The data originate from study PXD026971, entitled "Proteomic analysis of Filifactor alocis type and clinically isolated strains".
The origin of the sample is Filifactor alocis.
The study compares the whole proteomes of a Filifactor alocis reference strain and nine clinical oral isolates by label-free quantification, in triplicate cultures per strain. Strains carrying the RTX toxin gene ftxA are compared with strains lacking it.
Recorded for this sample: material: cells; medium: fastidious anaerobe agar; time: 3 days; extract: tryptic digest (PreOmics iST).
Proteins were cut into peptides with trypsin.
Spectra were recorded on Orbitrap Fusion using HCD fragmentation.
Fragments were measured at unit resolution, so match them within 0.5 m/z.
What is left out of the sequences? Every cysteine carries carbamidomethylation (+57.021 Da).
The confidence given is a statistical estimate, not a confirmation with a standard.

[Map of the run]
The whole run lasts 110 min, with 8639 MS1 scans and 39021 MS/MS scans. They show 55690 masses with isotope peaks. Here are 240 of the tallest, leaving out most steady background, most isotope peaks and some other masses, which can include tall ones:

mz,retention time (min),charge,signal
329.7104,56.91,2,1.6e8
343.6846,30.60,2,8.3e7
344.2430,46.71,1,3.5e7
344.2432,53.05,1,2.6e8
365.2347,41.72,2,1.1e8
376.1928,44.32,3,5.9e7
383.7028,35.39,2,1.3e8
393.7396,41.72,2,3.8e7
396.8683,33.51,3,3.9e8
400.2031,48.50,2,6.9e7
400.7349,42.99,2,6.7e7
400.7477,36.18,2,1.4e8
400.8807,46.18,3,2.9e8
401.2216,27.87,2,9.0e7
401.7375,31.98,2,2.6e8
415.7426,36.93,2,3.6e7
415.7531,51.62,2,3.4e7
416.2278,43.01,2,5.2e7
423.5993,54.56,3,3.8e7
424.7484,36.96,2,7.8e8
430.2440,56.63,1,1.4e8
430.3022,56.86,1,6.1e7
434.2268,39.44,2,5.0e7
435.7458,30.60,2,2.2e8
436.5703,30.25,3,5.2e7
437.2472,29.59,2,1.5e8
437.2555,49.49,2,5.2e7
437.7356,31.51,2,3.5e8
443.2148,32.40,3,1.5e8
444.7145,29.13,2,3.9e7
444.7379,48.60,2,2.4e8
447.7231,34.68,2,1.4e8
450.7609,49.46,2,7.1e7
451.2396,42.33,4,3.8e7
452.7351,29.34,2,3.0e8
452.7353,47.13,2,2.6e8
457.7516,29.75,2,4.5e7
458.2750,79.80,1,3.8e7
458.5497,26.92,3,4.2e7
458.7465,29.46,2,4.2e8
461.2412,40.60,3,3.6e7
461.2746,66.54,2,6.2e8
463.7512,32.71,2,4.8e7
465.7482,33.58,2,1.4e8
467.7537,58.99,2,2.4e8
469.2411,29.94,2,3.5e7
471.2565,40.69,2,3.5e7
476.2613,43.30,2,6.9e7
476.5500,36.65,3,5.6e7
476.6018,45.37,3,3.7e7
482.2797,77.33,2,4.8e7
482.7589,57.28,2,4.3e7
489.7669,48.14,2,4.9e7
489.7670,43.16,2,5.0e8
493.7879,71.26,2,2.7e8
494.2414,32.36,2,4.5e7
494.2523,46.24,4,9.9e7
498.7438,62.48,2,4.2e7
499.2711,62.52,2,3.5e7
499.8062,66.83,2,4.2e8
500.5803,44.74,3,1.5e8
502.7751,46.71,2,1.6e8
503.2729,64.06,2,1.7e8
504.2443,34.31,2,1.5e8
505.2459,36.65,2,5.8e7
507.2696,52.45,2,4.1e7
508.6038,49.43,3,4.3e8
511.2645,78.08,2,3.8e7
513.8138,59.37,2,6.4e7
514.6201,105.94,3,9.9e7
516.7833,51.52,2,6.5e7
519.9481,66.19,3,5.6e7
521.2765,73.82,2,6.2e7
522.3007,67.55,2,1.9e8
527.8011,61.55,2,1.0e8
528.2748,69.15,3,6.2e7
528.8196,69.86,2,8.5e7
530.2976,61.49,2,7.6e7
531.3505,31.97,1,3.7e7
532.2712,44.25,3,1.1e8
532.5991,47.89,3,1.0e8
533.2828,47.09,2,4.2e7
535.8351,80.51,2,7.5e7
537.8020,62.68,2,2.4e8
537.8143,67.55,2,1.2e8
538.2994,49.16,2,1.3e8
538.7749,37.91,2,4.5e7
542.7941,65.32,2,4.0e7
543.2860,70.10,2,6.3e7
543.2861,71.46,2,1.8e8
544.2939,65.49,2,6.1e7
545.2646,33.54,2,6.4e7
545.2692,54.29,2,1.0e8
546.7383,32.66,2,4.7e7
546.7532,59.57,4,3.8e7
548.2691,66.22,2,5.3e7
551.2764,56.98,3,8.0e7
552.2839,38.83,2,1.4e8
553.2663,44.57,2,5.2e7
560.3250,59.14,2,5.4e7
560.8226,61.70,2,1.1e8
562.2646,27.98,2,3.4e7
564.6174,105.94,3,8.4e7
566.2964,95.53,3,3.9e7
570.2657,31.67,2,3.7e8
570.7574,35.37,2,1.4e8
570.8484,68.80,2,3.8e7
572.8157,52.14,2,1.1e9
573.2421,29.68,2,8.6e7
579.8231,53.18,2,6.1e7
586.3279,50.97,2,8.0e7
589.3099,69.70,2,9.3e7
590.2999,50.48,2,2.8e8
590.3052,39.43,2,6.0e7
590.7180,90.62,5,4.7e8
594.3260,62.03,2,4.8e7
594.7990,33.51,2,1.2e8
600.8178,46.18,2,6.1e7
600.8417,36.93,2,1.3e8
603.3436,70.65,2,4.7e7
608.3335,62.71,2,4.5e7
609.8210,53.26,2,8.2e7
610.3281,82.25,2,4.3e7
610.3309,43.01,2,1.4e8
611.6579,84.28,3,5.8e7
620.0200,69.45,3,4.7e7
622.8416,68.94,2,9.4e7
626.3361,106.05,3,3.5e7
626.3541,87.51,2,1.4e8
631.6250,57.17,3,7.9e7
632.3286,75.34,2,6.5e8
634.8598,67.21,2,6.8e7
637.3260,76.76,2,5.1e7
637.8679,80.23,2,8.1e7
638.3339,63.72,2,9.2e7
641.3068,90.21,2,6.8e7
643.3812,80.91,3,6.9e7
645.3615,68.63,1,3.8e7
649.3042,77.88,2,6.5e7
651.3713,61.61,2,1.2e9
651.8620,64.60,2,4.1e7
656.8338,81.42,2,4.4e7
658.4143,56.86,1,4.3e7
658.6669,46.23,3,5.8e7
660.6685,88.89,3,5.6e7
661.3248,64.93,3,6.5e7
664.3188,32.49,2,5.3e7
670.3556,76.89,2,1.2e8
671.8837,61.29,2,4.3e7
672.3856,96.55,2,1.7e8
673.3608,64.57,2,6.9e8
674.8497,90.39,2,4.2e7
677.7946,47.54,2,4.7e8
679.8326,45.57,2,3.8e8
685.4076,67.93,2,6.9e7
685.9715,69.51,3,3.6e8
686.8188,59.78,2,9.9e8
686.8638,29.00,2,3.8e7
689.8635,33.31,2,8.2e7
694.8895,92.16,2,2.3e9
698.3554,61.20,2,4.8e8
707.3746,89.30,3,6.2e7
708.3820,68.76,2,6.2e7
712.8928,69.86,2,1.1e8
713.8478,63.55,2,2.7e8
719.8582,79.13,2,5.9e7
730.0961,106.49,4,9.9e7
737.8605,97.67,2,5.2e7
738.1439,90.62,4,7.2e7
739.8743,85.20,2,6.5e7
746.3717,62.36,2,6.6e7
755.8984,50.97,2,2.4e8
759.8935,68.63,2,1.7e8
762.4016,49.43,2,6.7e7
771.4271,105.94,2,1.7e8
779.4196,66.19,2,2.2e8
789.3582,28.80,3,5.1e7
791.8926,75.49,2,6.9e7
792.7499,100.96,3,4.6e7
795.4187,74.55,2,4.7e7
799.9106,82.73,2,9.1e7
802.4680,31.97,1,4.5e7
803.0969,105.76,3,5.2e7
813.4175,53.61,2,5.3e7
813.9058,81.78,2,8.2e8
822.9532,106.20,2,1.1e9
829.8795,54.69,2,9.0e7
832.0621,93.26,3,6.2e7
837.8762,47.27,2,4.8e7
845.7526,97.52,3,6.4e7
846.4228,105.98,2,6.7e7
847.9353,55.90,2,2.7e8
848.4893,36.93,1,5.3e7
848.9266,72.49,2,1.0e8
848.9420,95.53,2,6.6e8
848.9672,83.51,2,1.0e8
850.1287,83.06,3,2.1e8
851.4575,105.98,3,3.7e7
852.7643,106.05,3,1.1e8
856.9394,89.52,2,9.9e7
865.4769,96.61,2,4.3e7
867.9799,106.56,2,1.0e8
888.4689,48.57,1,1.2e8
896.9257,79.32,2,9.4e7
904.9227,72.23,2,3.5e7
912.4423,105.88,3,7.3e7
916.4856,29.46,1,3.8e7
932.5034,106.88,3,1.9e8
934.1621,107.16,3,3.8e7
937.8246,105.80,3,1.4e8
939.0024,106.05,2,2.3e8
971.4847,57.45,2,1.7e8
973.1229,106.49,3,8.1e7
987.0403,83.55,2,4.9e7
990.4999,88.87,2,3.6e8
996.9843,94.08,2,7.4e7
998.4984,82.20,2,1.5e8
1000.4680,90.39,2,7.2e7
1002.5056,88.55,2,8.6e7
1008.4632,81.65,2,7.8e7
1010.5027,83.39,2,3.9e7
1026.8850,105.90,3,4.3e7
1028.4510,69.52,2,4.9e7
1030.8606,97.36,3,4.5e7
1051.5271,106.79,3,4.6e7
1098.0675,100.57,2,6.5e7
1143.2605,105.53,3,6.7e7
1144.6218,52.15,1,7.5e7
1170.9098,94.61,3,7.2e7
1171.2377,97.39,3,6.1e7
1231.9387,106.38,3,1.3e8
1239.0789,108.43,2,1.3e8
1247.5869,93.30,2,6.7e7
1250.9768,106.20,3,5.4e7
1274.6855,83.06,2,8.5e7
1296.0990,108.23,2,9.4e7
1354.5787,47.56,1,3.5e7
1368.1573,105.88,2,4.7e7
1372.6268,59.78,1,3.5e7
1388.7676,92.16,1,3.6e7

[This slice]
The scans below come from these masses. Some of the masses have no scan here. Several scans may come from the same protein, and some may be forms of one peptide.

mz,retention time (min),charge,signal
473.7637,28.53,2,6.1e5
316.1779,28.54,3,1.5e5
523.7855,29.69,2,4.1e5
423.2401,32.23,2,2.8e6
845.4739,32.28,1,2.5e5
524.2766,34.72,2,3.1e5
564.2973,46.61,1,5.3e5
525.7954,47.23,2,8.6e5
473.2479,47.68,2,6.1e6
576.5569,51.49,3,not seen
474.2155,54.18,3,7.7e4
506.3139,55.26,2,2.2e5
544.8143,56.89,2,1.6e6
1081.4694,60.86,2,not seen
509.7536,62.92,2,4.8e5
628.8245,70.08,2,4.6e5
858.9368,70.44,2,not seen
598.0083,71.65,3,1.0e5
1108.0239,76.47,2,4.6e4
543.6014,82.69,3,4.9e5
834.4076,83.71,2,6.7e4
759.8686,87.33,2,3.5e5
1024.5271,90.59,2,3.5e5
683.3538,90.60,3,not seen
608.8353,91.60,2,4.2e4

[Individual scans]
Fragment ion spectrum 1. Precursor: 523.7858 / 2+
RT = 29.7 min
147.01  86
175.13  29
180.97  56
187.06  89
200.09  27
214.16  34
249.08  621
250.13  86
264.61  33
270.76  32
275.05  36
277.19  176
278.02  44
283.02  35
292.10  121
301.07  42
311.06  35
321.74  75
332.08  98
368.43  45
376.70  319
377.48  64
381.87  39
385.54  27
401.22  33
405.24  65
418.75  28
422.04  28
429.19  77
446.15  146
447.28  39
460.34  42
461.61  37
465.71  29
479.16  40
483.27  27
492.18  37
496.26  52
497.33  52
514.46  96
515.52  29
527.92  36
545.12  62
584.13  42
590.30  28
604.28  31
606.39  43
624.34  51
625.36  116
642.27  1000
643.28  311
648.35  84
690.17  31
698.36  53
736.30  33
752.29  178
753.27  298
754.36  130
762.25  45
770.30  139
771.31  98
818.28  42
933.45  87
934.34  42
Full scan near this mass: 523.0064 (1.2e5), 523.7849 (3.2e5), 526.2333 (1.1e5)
Suggested sequence: LYQPVNGQK
Match probability: 99%
From: Ribosome maturation factor RimP (rimP, D6GRW8)
Labelled peaks: 147.01 y1, 275.05 y2, 332.08 y3, 446.15 y4, 642.27 y6, 770.30 y7, 933.45 y8, 277.19 b2, 405.24 b3, 429.19 y4-NH3, 752.29 y7-H2O, 753.27 y7-NH3, 698.36 b6-NH3, 249.08 a2, 514.46 parent-H2O(2+), 447.28 y4 isotope, 643.28 y6 isotope, 934.34 y8 isotope

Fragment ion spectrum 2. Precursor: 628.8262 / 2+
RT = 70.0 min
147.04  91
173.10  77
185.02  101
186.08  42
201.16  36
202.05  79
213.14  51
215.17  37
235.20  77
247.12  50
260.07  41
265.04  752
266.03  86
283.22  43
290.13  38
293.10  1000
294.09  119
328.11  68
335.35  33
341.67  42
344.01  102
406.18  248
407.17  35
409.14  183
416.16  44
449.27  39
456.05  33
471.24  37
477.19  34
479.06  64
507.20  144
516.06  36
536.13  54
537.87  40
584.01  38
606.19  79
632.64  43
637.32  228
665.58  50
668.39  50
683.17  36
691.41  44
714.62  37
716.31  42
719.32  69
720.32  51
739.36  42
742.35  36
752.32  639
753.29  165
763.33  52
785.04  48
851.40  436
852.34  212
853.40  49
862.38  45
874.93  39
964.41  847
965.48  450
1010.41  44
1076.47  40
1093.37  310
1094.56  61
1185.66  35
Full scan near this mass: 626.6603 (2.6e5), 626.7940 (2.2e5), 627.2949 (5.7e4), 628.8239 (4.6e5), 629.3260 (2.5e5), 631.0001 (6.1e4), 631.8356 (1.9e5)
Suggested sequence: YELVDVEYVK
Match probability: 99%
From: Ribosome maturation factor RimP (rimP, D6GRW8)
Labelled peaks: 147.04 y1, 409.14 y3, 637.32 y5, 752.32 y6, 851.40 y7, 964.41 y8, 1093.37 y9, 293.10 b2, 406.18 b3, 719.32 b6, 1076.47 y9-NH3, 265.04 a2, 477.19 a4, 407.17 b3 isotope, 753.29 y6 isotope, 852.34 y7 isotope, 965.48 y8 isotope, 1094.56 y9 isotope

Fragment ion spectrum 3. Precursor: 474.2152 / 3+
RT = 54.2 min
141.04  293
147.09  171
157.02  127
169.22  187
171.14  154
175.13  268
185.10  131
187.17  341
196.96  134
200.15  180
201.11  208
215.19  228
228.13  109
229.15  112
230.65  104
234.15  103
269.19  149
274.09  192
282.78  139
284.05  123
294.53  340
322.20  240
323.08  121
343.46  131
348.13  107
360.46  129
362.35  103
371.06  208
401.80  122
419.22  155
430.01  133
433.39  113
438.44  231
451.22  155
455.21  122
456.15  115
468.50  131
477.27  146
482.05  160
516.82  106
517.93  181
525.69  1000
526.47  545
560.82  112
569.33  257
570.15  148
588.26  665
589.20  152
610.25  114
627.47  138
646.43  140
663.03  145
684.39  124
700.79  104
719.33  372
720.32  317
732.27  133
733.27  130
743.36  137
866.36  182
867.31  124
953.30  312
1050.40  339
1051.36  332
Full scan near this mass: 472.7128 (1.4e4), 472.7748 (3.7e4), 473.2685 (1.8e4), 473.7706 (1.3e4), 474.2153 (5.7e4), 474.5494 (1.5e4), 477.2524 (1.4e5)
Suggested sequence: PADSPSFMHEFR
Match probability: 99%
From: ATP-grasp domain-containing protein (HMPREF0389_00597, D6GPH7)
Labelled peaks: 175.13 y1, 322.20 y2, 451.22 y3, 588.26 y4, 294.53 y4(2+), 719.33 y5, 866.36 y6, 953.30 y7, 477.27 y7(2+), 1050.40 y8, 525.69 y8(2+), 569.33 y9(2+), 284.05 b3, 371.06 b4, 269.19 b6-H2O(2+), 141.04 a2, 589.20 y4 isotope, 867.31 y6 isotope

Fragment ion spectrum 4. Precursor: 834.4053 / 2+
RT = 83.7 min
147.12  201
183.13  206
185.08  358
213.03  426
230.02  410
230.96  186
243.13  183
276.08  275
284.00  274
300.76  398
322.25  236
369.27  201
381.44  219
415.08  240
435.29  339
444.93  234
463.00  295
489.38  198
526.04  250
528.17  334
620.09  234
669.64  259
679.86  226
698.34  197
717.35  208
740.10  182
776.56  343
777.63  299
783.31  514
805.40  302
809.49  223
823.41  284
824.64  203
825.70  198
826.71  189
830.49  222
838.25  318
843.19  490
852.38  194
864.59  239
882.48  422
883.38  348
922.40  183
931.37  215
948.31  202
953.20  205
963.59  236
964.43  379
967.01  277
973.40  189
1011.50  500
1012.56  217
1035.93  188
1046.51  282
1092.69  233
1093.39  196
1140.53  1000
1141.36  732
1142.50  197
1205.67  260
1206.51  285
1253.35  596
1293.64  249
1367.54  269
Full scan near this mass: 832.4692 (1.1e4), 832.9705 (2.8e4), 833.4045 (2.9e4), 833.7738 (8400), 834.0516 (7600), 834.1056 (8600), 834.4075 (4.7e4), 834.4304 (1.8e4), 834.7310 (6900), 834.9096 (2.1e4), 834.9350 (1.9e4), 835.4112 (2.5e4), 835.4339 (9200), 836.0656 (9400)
Suggested sequence: NDANLEEVNAYLFR
Match probability: 99%
From: Amidophosphoribosyltransferase (purF, D6GSE0)
Labelled peaks: 322.25 y2, 435.29 y3, 783.31 y6, 882.48 y7, 1011.50 y8, 1140.53 y9, 1253.35 y10, 1367.54 y11, 230.02 b2, 415.08 b4, 528.17 b5, 213.03 b2-NH3, 284.00 b3-NH3, 1012.56 y8 isotope, 1141.36 y9 isotope

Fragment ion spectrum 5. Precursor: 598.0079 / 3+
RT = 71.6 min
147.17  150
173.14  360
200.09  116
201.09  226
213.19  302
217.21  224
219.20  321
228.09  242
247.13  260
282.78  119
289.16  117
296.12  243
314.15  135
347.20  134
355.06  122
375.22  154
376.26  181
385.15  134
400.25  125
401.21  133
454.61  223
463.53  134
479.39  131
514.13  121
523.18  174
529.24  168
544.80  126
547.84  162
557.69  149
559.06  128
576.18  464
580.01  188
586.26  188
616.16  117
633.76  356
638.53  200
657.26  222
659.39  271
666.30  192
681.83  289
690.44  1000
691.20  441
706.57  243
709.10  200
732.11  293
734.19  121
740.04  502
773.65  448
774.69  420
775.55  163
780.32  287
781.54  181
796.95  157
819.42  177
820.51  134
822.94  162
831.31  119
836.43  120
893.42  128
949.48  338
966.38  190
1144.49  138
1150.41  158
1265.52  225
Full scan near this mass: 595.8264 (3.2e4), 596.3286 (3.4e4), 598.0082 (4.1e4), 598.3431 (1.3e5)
Suggested sequence: LSIVNDGSLINHQLLR
Match probability: 99%
From: Amidophosphoribosyltransferase (purF, D6GSE0)
Labelled peaks: 401.21 y3, 529.24 y4, 666.30 y5, 780.32 y6, 893.42 y7, 1150.41 y10, 576.18 y10(2+), 1265.52 y11, 633.76 y11(2+), 690.44 y12(2+), 740.04 y13(2+), 201.09 b2, 314.15 b3, 296.12 b3-H2O, 173.14 a2

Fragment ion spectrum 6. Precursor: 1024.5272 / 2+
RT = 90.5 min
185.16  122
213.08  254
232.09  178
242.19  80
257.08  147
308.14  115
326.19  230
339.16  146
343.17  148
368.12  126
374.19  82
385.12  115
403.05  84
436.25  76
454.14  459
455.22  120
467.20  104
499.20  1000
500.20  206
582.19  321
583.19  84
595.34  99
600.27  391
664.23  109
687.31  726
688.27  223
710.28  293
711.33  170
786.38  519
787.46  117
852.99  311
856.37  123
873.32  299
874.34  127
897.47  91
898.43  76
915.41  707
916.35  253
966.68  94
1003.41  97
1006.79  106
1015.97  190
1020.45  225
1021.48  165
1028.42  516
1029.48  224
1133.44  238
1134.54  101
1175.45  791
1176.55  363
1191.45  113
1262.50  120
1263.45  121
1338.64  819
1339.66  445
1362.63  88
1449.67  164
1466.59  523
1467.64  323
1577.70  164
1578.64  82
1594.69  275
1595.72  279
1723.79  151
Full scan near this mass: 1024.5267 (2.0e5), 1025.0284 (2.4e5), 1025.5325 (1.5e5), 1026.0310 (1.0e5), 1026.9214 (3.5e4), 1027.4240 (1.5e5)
Suggested sequence: DPIQQQYFLEVSTPGLGR
Match probability: 99%
From: Ribosome maturation factor RimP (rimP, D6GRW8)
Labelled peaks: 232.09 y2, 499.20 y5, 600.27 y6, 687.31 y7, 786.38 y8, 915.41 y9, 1028.42 y10, 1175.45 y11, 1338.64 y12, 1466.59 y13, 1594.69 y14, 213.08 b2, 326.19 b3, 454.14 b4, 582.19 b5, 710.28 b6, 873.32 b7, 1020.45 b8, 1133.44 b9, 1262.50 b10, 385.12 y4-NH3, 897.47 y9-H2O, 1449.67 y13-NH3, 1577.70 y14-NH3, 852.99 y15-H2O(2+), 308.14 b3-H2O, 436.25 b4-H2O, 856.37 b7-NH3, 1003.41 b8-NH3, 185.16 a2, 455.22 b4 isotope, 500.20 y5 isotope, 688.27 y7 isotope, 711.33 b6 isotope, 787.46 y8 isotope, 874.34 b7 isotope, 916.35 y9 isotope, 1021.48 b8 isotope, 1029.48 y10 isotope, 1134.54 b9 isotope, 1176.55 y11 isotope, 1339.66 y12 isotope, 1467.64 y13 isotope, 1578.64 y14-NH3 isotope, 1595.72 y14 isotope

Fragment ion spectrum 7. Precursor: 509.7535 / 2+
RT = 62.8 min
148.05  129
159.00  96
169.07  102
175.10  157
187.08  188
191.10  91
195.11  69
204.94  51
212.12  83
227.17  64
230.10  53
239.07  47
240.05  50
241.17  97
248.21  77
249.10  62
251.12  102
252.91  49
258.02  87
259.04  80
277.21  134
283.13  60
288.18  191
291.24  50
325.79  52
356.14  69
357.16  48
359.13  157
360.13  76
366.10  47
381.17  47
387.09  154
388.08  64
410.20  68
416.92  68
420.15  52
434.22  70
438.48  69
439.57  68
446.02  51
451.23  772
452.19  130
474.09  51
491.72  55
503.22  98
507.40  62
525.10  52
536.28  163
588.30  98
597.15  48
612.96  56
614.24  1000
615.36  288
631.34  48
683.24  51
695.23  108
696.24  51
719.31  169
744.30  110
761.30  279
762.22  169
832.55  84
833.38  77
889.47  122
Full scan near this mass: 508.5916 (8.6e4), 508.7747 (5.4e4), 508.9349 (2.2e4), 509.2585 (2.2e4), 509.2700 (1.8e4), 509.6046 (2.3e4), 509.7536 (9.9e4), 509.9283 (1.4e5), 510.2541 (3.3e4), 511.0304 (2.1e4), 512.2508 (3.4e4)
Suggested sequence: EGAFYYLR
Match probability: 99%
From: Ribosome maturation factor RimP (rimP, D6GRW8)
Labelled peaks: 175.10 y1, 288.18 y2, 451.23 y3, 614.24 y4, 761.30 y5, 381.17 y5(2+), 832.55 y6, 889.47 y7, 187.08 b2, 258.02 b3, 434.22 y3-NH3, 169.07 b2-H2O, 240.05 b3-H2O, 387.09 b4-H2O, 159.00 a2, 230.10 a3, 452.19 y3 isotope, 615.36 y4 isotope, 762.22 y5 isotope

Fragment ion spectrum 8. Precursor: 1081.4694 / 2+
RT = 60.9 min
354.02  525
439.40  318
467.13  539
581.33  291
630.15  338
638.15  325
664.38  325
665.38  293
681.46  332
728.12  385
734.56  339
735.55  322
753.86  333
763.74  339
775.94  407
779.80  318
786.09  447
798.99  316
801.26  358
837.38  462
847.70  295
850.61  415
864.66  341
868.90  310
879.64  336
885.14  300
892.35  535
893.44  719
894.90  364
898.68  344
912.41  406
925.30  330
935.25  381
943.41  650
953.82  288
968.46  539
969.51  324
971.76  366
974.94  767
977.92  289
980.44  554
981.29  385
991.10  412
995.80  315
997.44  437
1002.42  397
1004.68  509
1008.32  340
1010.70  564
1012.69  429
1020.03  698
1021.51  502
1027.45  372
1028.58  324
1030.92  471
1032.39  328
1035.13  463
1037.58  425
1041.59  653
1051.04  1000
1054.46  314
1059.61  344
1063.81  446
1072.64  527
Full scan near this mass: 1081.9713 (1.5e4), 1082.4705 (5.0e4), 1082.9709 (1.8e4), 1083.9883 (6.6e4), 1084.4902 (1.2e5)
Suggested sequence: unidentified

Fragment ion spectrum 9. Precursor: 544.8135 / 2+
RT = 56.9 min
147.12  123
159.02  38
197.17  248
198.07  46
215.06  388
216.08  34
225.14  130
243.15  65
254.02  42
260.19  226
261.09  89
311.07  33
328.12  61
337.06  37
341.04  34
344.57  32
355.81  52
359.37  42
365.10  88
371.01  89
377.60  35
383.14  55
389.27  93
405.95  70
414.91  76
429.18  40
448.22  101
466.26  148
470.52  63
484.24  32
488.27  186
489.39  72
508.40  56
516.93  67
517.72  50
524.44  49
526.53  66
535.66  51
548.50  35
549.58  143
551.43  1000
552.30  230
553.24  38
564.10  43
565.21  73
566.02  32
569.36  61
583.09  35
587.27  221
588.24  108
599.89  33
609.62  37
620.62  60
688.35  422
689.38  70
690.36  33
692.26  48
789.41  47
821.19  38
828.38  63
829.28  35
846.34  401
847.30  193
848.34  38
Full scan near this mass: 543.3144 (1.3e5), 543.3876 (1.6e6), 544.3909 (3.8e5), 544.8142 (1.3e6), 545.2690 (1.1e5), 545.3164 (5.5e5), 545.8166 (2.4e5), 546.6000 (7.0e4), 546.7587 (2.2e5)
Suggested sequence: ELGTTVVEIK
Match probability: 99%
From: Large ribosomal subunit protein bL9 (rplI, D6GU43)
Labelled peaks: 147.12 y1, 260.19 y2, 389.27 y3, 488.27 y4, 587.27 y5, 688.35 y6, 789.41 y7, 846.34 y8, 569.36 y5-H2O, 828.38 y8-H2O, 225.14 b2-H2O, 383.14 b4-H2O, 484.24 b5-H2O, 215.06 a2, 489.39 y4 isotope, 588.24 y5 isotope, 689.38 y6 isotope, 847.30 y8 isotope

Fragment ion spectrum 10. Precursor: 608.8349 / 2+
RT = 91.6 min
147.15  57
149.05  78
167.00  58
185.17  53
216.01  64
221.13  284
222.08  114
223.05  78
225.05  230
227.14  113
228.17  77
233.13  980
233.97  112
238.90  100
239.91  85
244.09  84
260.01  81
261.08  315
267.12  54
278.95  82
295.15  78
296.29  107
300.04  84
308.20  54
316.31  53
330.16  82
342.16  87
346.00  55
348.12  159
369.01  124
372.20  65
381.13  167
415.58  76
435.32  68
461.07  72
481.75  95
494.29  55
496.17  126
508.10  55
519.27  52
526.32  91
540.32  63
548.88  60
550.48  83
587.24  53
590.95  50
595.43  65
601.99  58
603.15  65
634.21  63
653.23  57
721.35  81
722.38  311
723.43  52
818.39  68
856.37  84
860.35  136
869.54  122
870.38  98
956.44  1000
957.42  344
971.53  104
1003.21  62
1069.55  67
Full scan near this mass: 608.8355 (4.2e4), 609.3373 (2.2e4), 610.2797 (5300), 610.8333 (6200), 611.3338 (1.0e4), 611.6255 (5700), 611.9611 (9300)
Suggested sequence: FLSFLIDYAK
Match probability: 99%
From: ATP-grasp domain-containing protein (HMPREF0389_00597, D6GPH7)
Labelled peaks: 147.15 y1, 381.13 y3, 496.17 y4, 722.38 y6, 869.54 y7, 435.32 y7(2+), 956.44 y8, 1069.55 y9, 261.08 b2, 348.12 b3, 721.35 b6, 296.29 y5-H2O(2+), 526.32 y9-H2O(2+), 244.09 b2-NH3, 330.16 b3-H2O, 818.39 b7-H2O, 233.13 a2, 723.43 y6 isotope, 957.42 y8 isotope

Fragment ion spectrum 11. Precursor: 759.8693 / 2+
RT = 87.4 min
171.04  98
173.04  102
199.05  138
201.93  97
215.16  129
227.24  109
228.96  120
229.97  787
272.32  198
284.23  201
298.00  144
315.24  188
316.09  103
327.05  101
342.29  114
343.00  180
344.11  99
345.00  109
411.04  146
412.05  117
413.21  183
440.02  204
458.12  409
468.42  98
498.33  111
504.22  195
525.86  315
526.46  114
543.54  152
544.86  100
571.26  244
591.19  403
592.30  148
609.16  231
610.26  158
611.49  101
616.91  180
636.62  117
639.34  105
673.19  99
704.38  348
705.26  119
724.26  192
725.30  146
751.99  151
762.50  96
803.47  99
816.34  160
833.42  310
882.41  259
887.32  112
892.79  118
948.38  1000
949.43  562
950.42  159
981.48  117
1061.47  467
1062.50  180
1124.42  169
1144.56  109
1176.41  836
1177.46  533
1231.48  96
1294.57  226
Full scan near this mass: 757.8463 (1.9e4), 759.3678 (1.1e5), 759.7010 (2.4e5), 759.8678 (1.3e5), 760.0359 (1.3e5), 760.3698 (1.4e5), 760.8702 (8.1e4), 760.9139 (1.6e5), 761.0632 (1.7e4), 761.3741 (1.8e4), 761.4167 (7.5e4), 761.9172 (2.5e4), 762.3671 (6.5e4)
Suggested sequence: DGGLDIDEISDITR
Match probability: 99%
From: Ribosome maturation factor RimP (rimP, D6GRW8)
Labelled peaks: 504.22 y4, 591.19 y5, 704.38 y6, 833.42 y7, 948.38 y8, 1061.47 y9, 1176.41 y10, 173.04 b2, 229.97 b3, 343.00 b4, 458.12 b5, 571.26 b6, 816.34 y7-NH3, 440.02 b5-H2O, 201.93 a3, 592.30 y5 isotope, 705.26 y6 isotope, 949.43 y8 isotope, 1062.50 y9 isotope, 1177.46 y10 isotope

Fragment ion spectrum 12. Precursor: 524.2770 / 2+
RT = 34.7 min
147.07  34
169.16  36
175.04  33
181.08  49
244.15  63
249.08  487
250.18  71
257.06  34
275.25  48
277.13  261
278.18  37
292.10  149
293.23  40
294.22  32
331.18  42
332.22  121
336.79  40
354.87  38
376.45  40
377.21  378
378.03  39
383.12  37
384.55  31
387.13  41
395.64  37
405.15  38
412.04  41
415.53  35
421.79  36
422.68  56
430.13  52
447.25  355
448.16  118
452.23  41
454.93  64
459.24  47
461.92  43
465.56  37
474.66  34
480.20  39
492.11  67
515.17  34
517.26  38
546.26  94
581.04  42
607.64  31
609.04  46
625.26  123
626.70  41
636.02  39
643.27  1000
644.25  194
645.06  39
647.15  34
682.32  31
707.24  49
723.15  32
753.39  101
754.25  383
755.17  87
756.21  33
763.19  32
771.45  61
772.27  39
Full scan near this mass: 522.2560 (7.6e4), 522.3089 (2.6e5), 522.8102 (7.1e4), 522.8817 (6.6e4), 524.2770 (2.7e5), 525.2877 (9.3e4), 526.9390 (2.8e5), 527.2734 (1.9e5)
Against scan 1, this peptide measures about 0.98 Da heavier. Shared peaks include that scan's b2, b3, y1, y2 and y3.
Suggested sequence: LYQPVN[+0.9840]GQK
Match probability: 99%
From: Ribosome maturation factor RimP (rimP, D6GRW8)
Labelled peaks: 147.07 y1, 275.25 y2, 332.22 y3, 447.25 y4, 546.26 y5, 643.27 y6, 771.45 y7, 277.13 b2, 405.15 b3, 753.39 y7-H2O, 387.13 b3-H2O, 249.08 a2, 377.21 a3, 448.16 y4 isotope, 644.25 y6 isotope, 772.27 y7 isotope

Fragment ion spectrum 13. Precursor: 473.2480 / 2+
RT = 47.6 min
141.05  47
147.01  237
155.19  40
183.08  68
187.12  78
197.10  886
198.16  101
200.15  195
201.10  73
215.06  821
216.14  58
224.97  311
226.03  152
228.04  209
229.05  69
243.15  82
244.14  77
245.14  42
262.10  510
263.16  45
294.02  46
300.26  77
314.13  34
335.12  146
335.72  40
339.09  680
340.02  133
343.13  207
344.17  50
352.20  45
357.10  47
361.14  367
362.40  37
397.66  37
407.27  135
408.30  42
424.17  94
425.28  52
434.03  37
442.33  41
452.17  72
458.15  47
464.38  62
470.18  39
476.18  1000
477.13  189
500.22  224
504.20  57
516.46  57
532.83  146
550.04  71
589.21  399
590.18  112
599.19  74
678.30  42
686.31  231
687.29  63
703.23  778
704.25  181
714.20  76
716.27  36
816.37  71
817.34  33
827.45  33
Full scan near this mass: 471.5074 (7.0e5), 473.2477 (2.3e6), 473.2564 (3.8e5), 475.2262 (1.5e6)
Suggested sequence: ELNIDVDK
Match probability: 99%
From: Large ribosomal subunit protein bL9 (rplI, D6GU43)
Labelled peaks: 147.01 y1, 262.10 y2, 361.14 y3, 476.18 y4, 589.21 y5, 703.23 y6, 816.37 y7, 243.15 b2, 357.10 b3, 470.18 b4, 458.15 y4-H2O, 686.31 y6-NH3, 224.97 b2-H2O, 339.09 b3-H2O, 452.17 b4-H2O, 215.06 a2, 343.13 y3-H2O or y6-H2O(2+), 477.13 y4 isotope, 590.18 y5 isotope, 687.29 y6-NH3 isotope, 704.25 y6 isotope, 817.34 y7 isotope

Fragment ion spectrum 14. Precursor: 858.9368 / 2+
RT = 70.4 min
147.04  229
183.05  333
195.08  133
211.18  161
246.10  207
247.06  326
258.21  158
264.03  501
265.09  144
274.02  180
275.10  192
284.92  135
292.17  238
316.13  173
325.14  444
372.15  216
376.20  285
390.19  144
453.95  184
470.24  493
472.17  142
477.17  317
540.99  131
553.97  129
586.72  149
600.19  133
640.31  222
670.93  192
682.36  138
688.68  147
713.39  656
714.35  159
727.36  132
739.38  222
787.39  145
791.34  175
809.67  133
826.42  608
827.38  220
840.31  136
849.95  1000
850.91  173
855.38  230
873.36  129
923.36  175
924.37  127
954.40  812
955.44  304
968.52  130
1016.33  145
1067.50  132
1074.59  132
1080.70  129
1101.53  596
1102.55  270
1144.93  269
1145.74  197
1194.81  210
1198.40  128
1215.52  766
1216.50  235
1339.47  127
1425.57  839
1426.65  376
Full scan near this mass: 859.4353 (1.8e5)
Suggested sequence: QYPINFGASVYTTQK
Match probability: 99%
From: ATP-grasp domain-containing protein (HMPREF0389_00597, D6GPH7)
Labelled peaks: 147.04 y1, 376.20 y3, 477.17 y4, 640.31 y5, 739.38 y6, 826.42 y7, 954.40 y9, 1101.53 y10, 1215.52 y11, 1425.57 y13, 713.39 y13(2+), 292.17 b2, 258.21 y2-NH3, 274.02 b2-H2O, 372.15 b3-NH3, 873.36 b8-H2O, 264.03 a2, 275.10 y2 or b2-NH3, 849.95 parent-H2O(2+), 827.38 y7 isotope, 955.44 y9 isotope, 1102.55 y10 isotope, 1216.50 y11 isotope, 1426.65 y13 isotope

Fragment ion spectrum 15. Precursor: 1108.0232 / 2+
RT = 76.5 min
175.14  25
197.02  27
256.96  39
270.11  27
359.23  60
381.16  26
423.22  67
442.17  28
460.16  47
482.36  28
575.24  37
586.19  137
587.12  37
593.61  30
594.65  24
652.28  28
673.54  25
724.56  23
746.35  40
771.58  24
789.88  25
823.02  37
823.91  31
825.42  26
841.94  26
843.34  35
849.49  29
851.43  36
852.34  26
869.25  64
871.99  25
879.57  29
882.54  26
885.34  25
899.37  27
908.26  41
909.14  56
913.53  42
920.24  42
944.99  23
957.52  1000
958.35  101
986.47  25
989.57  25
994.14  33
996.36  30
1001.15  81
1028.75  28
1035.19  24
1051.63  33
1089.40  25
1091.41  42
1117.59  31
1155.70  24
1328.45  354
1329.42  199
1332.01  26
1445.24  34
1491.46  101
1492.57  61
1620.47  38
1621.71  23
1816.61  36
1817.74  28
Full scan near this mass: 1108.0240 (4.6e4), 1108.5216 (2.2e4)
Suggested sequence: ITSPPVEYPCYYGIDTPSR
Match probability: 99%
From: Amidophosphoribosyltransferase (purF, D6GSE0)
Labelled peaks: 175.14 y1, 359.23 y3, 460.16 y4, 575.24 y5, 908.26 y8, 1328.45 y11, 1491.46 y12, 746.35 y12(2+), 1620.47 y13, 1816.61 y15, 957.52 y16(2+), 1001.15 y17(2+), 442.17 y4-H2O, 197.02 b2-H2O, 381.16 b4-H2O, 869.25 b8-H2O, 1329.42 y11 isotope, 1492.57 y12 isotope, 1817.74 y15 isotope

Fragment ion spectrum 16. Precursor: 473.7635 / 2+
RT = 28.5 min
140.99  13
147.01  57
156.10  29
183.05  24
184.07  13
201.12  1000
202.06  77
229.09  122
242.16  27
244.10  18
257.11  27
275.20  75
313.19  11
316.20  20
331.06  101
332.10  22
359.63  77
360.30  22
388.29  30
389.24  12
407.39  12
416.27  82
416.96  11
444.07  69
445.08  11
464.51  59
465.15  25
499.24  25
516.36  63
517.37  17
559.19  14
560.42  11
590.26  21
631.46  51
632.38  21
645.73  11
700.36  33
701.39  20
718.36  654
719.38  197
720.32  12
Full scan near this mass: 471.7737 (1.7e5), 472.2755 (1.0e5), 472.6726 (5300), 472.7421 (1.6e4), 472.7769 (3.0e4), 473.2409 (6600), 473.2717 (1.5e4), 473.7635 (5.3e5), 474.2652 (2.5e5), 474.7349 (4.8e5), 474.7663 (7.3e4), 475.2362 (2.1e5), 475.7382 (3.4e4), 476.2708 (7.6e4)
Suggested sequence: DISDQIKK
Match probability: 99%
From: Large ribosomal subunit protein bL9 (rplI, D6GU43)
Labelled peaks: 147.01 y1, 275.20 y2, 388.29 y3, 516.36 y4, 631.46 y5, 718.36 y6, 416.27 y7(2+), 229.09 b2, 559.19 b5, 257.11 y2-H2O, 499.24 y4-NH3, 700.36 y6-H2O, 201.12 a2, 517.37 y4 isotope, 632.38 y5 isotope, 719.38 y6 isotope

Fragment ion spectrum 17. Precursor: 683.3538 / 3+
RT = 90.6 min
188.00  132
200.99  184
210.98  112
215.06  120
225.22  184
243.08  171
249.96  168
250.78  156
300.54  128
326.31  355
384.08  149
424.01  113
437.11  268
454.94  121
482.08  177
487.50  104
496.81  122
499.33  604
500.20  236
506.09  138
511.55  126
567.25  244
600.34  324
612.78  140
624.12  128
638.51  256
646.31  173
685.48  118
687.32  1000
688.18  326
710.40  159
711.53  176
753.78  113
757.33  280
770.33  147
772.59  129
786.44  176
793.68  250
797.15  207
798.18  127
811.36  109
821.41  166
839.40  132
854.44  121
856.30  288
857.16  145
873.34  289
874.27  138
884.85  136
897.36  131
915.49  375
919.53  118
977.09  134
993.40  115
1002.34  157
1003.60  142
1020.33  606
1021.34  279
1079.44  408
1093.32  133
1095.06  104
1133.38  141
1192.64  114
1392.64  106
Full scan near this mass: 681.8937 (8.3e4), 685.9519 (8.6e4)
Same neutral mass as scan 6, at another charge and at about the same time. Shared peaks include scan 6's b6, b7, b8, y5, y6, y7, y8 and y9.
Suggested sequence: DPIQQQYFLEVSTPGLGR
Match probability: 99%
From: Ribosome maturation factor RimP (rimP, D6GRW8)
Labelled peaks: 499.33 y5, 600.34 y6, 687.32 y7, 786.44 y8, 915.49 y9, 326.31 b3, 710.40 b6, 873.34 b7, 1020.33 b8, 567.25 b9(2+), 215.06 y2-NH3, 500.20 y5 isotope, 688.18 y7 isotope, 874.27 b7 isotope, 1021.34 b8 isotope

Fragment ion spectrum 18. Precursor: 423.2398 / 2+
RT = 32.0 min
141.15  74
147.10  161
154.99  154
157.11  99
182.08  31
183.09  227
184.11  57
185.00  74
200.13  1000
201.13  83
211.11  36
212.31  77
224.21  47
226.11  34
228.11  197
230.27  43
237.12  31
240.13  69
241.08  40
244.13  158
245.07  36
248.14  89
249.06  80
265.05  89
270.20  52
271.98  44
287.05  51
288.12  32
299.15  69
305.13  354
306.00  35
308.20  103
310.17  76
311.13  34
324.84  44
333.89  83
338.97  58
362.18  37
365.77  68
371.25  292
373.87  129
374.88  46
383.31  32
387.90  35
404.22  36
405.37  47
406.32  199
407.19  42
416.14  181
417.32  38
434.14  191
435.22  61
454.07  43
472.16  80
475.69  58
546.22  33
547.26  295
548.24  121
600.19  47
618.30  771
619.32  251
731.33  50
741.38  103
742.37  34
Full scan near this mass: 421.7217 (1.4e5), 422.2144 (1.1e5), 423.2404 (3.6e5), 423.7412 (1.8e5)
Suggested sequence: NLAIEGTK
Match probability: 99%
From: Large ribosomal subunit protein bL9 (rplI, D6GU43)
Labelled peaks: 147.10 y1, 248.14 y2, 305.13 y3, 434.14 y4, 547.26 y5, 618.30 y6, 731.33 y7, 228.11 b2, 299.15 b3, 416.14 y4-H2O, 211.11 b2-NH3, 200.13 a2, 417.32 y4-H2O isotope, 435.22 y4 isotope, 548.24 y5 isotope, 619.32 y6 isotope

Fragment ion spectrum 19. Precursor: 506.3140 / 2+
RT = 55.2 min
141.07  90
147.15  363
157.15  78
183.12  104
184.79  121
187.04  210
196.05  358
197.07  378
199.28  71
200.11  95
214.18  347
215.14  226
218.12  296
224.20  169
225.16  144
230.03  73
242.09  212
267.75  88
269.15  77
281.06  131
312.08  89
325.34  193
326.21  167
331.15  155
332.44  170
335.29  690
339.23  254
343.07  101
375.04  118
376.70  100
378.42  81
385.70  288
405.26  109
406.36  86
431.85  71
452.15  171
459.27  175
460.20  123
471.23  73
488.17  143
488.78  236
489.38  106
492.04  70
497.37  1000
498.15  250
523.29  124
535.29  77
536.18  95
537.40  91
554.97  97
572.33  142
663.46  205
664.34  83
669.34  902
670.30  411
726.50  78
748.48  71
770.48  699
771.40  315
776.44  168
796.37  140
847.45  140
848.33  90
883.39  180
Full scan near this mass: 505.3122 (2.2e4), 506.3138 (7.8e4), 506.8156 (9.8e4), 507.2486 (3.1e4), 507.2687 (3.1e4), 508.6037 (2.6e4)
Suggested sequence: QLTPLQIAK
Match probability: 99%
From: ATP-grasp domain-containing protein (HMPREF0389_00597, D6GPH7)
Labelled peaks: 147.15 y1, 218.12 y2, 331.15 y3, 459.27 y4, 230.03 y4(2+), 572.33 y5, 669.34 y6, 335.29 y6(2+), 770.48 y7, 385.70 y7(2+), 242.09 b2, 343.07 b3, 200.11 y2-H2O, 224.20 b2-H2O, 535.29 b5-H2O, 776.44 b7-H2O, 847.45 b8-H2O, 214.18 a2, 497.37 parent-H2O(2+), 670.30 y6 isotope, 771.40 y7 isotope, 848.33 b8-H2O isotope

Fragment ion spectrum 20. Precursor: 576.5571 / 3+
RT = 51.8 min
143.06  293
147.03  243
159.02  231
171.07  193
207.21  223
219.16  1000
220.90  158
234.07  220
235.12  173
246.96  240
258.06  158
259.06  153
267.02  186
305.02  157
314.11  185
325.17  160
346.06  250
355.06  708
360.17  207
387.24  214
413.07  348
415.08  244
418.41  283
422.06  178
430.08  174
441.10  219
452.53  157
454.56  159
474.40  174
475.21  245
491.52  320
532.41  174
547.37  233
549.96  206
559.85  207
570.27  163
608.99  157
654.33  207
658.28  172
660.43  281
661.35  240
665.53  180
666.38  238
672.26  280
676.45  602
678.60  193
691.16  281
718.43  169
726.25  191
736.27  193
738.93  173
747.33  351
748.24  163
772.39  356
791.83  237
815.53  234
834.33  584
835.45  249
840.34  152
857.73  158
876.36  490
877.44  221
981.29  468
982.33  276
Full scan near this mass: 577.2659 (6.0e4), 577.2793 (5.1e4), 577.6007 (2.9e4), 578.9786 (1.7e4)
Suggested sequence: unassigned

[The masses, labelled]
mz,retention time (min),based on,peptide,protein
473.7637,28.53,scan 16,DISDQIKK,rplI
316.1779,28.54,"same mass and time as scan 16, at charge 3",DISDQIKK,rplI
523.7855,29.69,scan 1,LYQPVNGQK,rimP
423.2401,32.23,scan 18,NLAIEGTK,rplI
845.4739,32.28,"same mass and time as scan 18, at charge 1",NLAIEGTK,rplI
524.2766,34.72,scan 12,LYQPVN[+0.9840]GQK,rimP
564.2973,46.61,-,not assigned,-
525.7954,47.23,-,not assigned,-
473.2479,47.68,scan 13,ELNIDVDK,rplI
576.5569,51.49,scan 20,not assigned,-
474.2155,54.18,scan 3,PADSPSFMHEFR,ATP-grasp domain-containing protein (D6GPH7)
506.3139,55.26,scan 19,QLTPLQIAK,ATP-grasp domain-containing protein (D6GPH7)
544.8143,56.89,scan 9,ELGTTVVEIK,rplI
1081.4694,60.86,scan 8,not assigned,-
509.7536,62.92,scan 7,EGAFYYLR,rimP
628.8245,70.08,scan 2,YELVDVEYVK,rimP
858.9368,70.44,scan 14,QYPINFGASVYTTQK,ATP-grasp domain-containing protein (D6GPH7)
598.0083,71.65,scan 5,LSIVNDGSLINHQLLR,purF
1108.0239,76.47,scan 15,ITSPPVEYPCYYGIDTPSR,purF
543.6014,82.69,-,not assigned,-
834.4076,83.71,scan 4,NDANLEEVNAYLFR,purF
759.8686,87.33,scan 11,DGGLDIDEISDITR,rimP
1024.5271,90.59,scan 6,DPIQQQYFLEVSTPGLGR,rimP
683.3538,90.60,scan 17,DPIQQQYFLEVSTPGLGR,rimP
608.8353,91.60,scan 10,FLSFLIDYAK,ATP-grasp domain-containing protein (D6GPH7)

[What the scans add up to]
- Scans 1, 2, 6, 7, 11, 12 and 17: 5 peptides of Ribosome maturation factor RimP (rimP, D6GRW8). These scans cover residues 21-38, 44-57, 67-84 and 104-112 of its 152 residues.
- Scans 3, 10, 14 and 19: 4 peptides of ATP-grasp domain-containing protein (HMPREF0389_00597, D6GPH7). These scans cover residues 115-124, 211-222, 285-299 and 401-409 of its 447 residues.
- Scans 4, 5 and 15: 3 peptides of Amidophosphoribosyltransferase (purF, D6GSE0). These scans cover residues 97-112, 247-260 and 374-392 of its 450 residues.
- Scans 9, 13, 16 and 18: 4 peptides of Large ribosomal subunit protein bL9 (rplI, D6GU43). These scans cover residues 34-41, 96-111 and 122-131 of its 148 residues.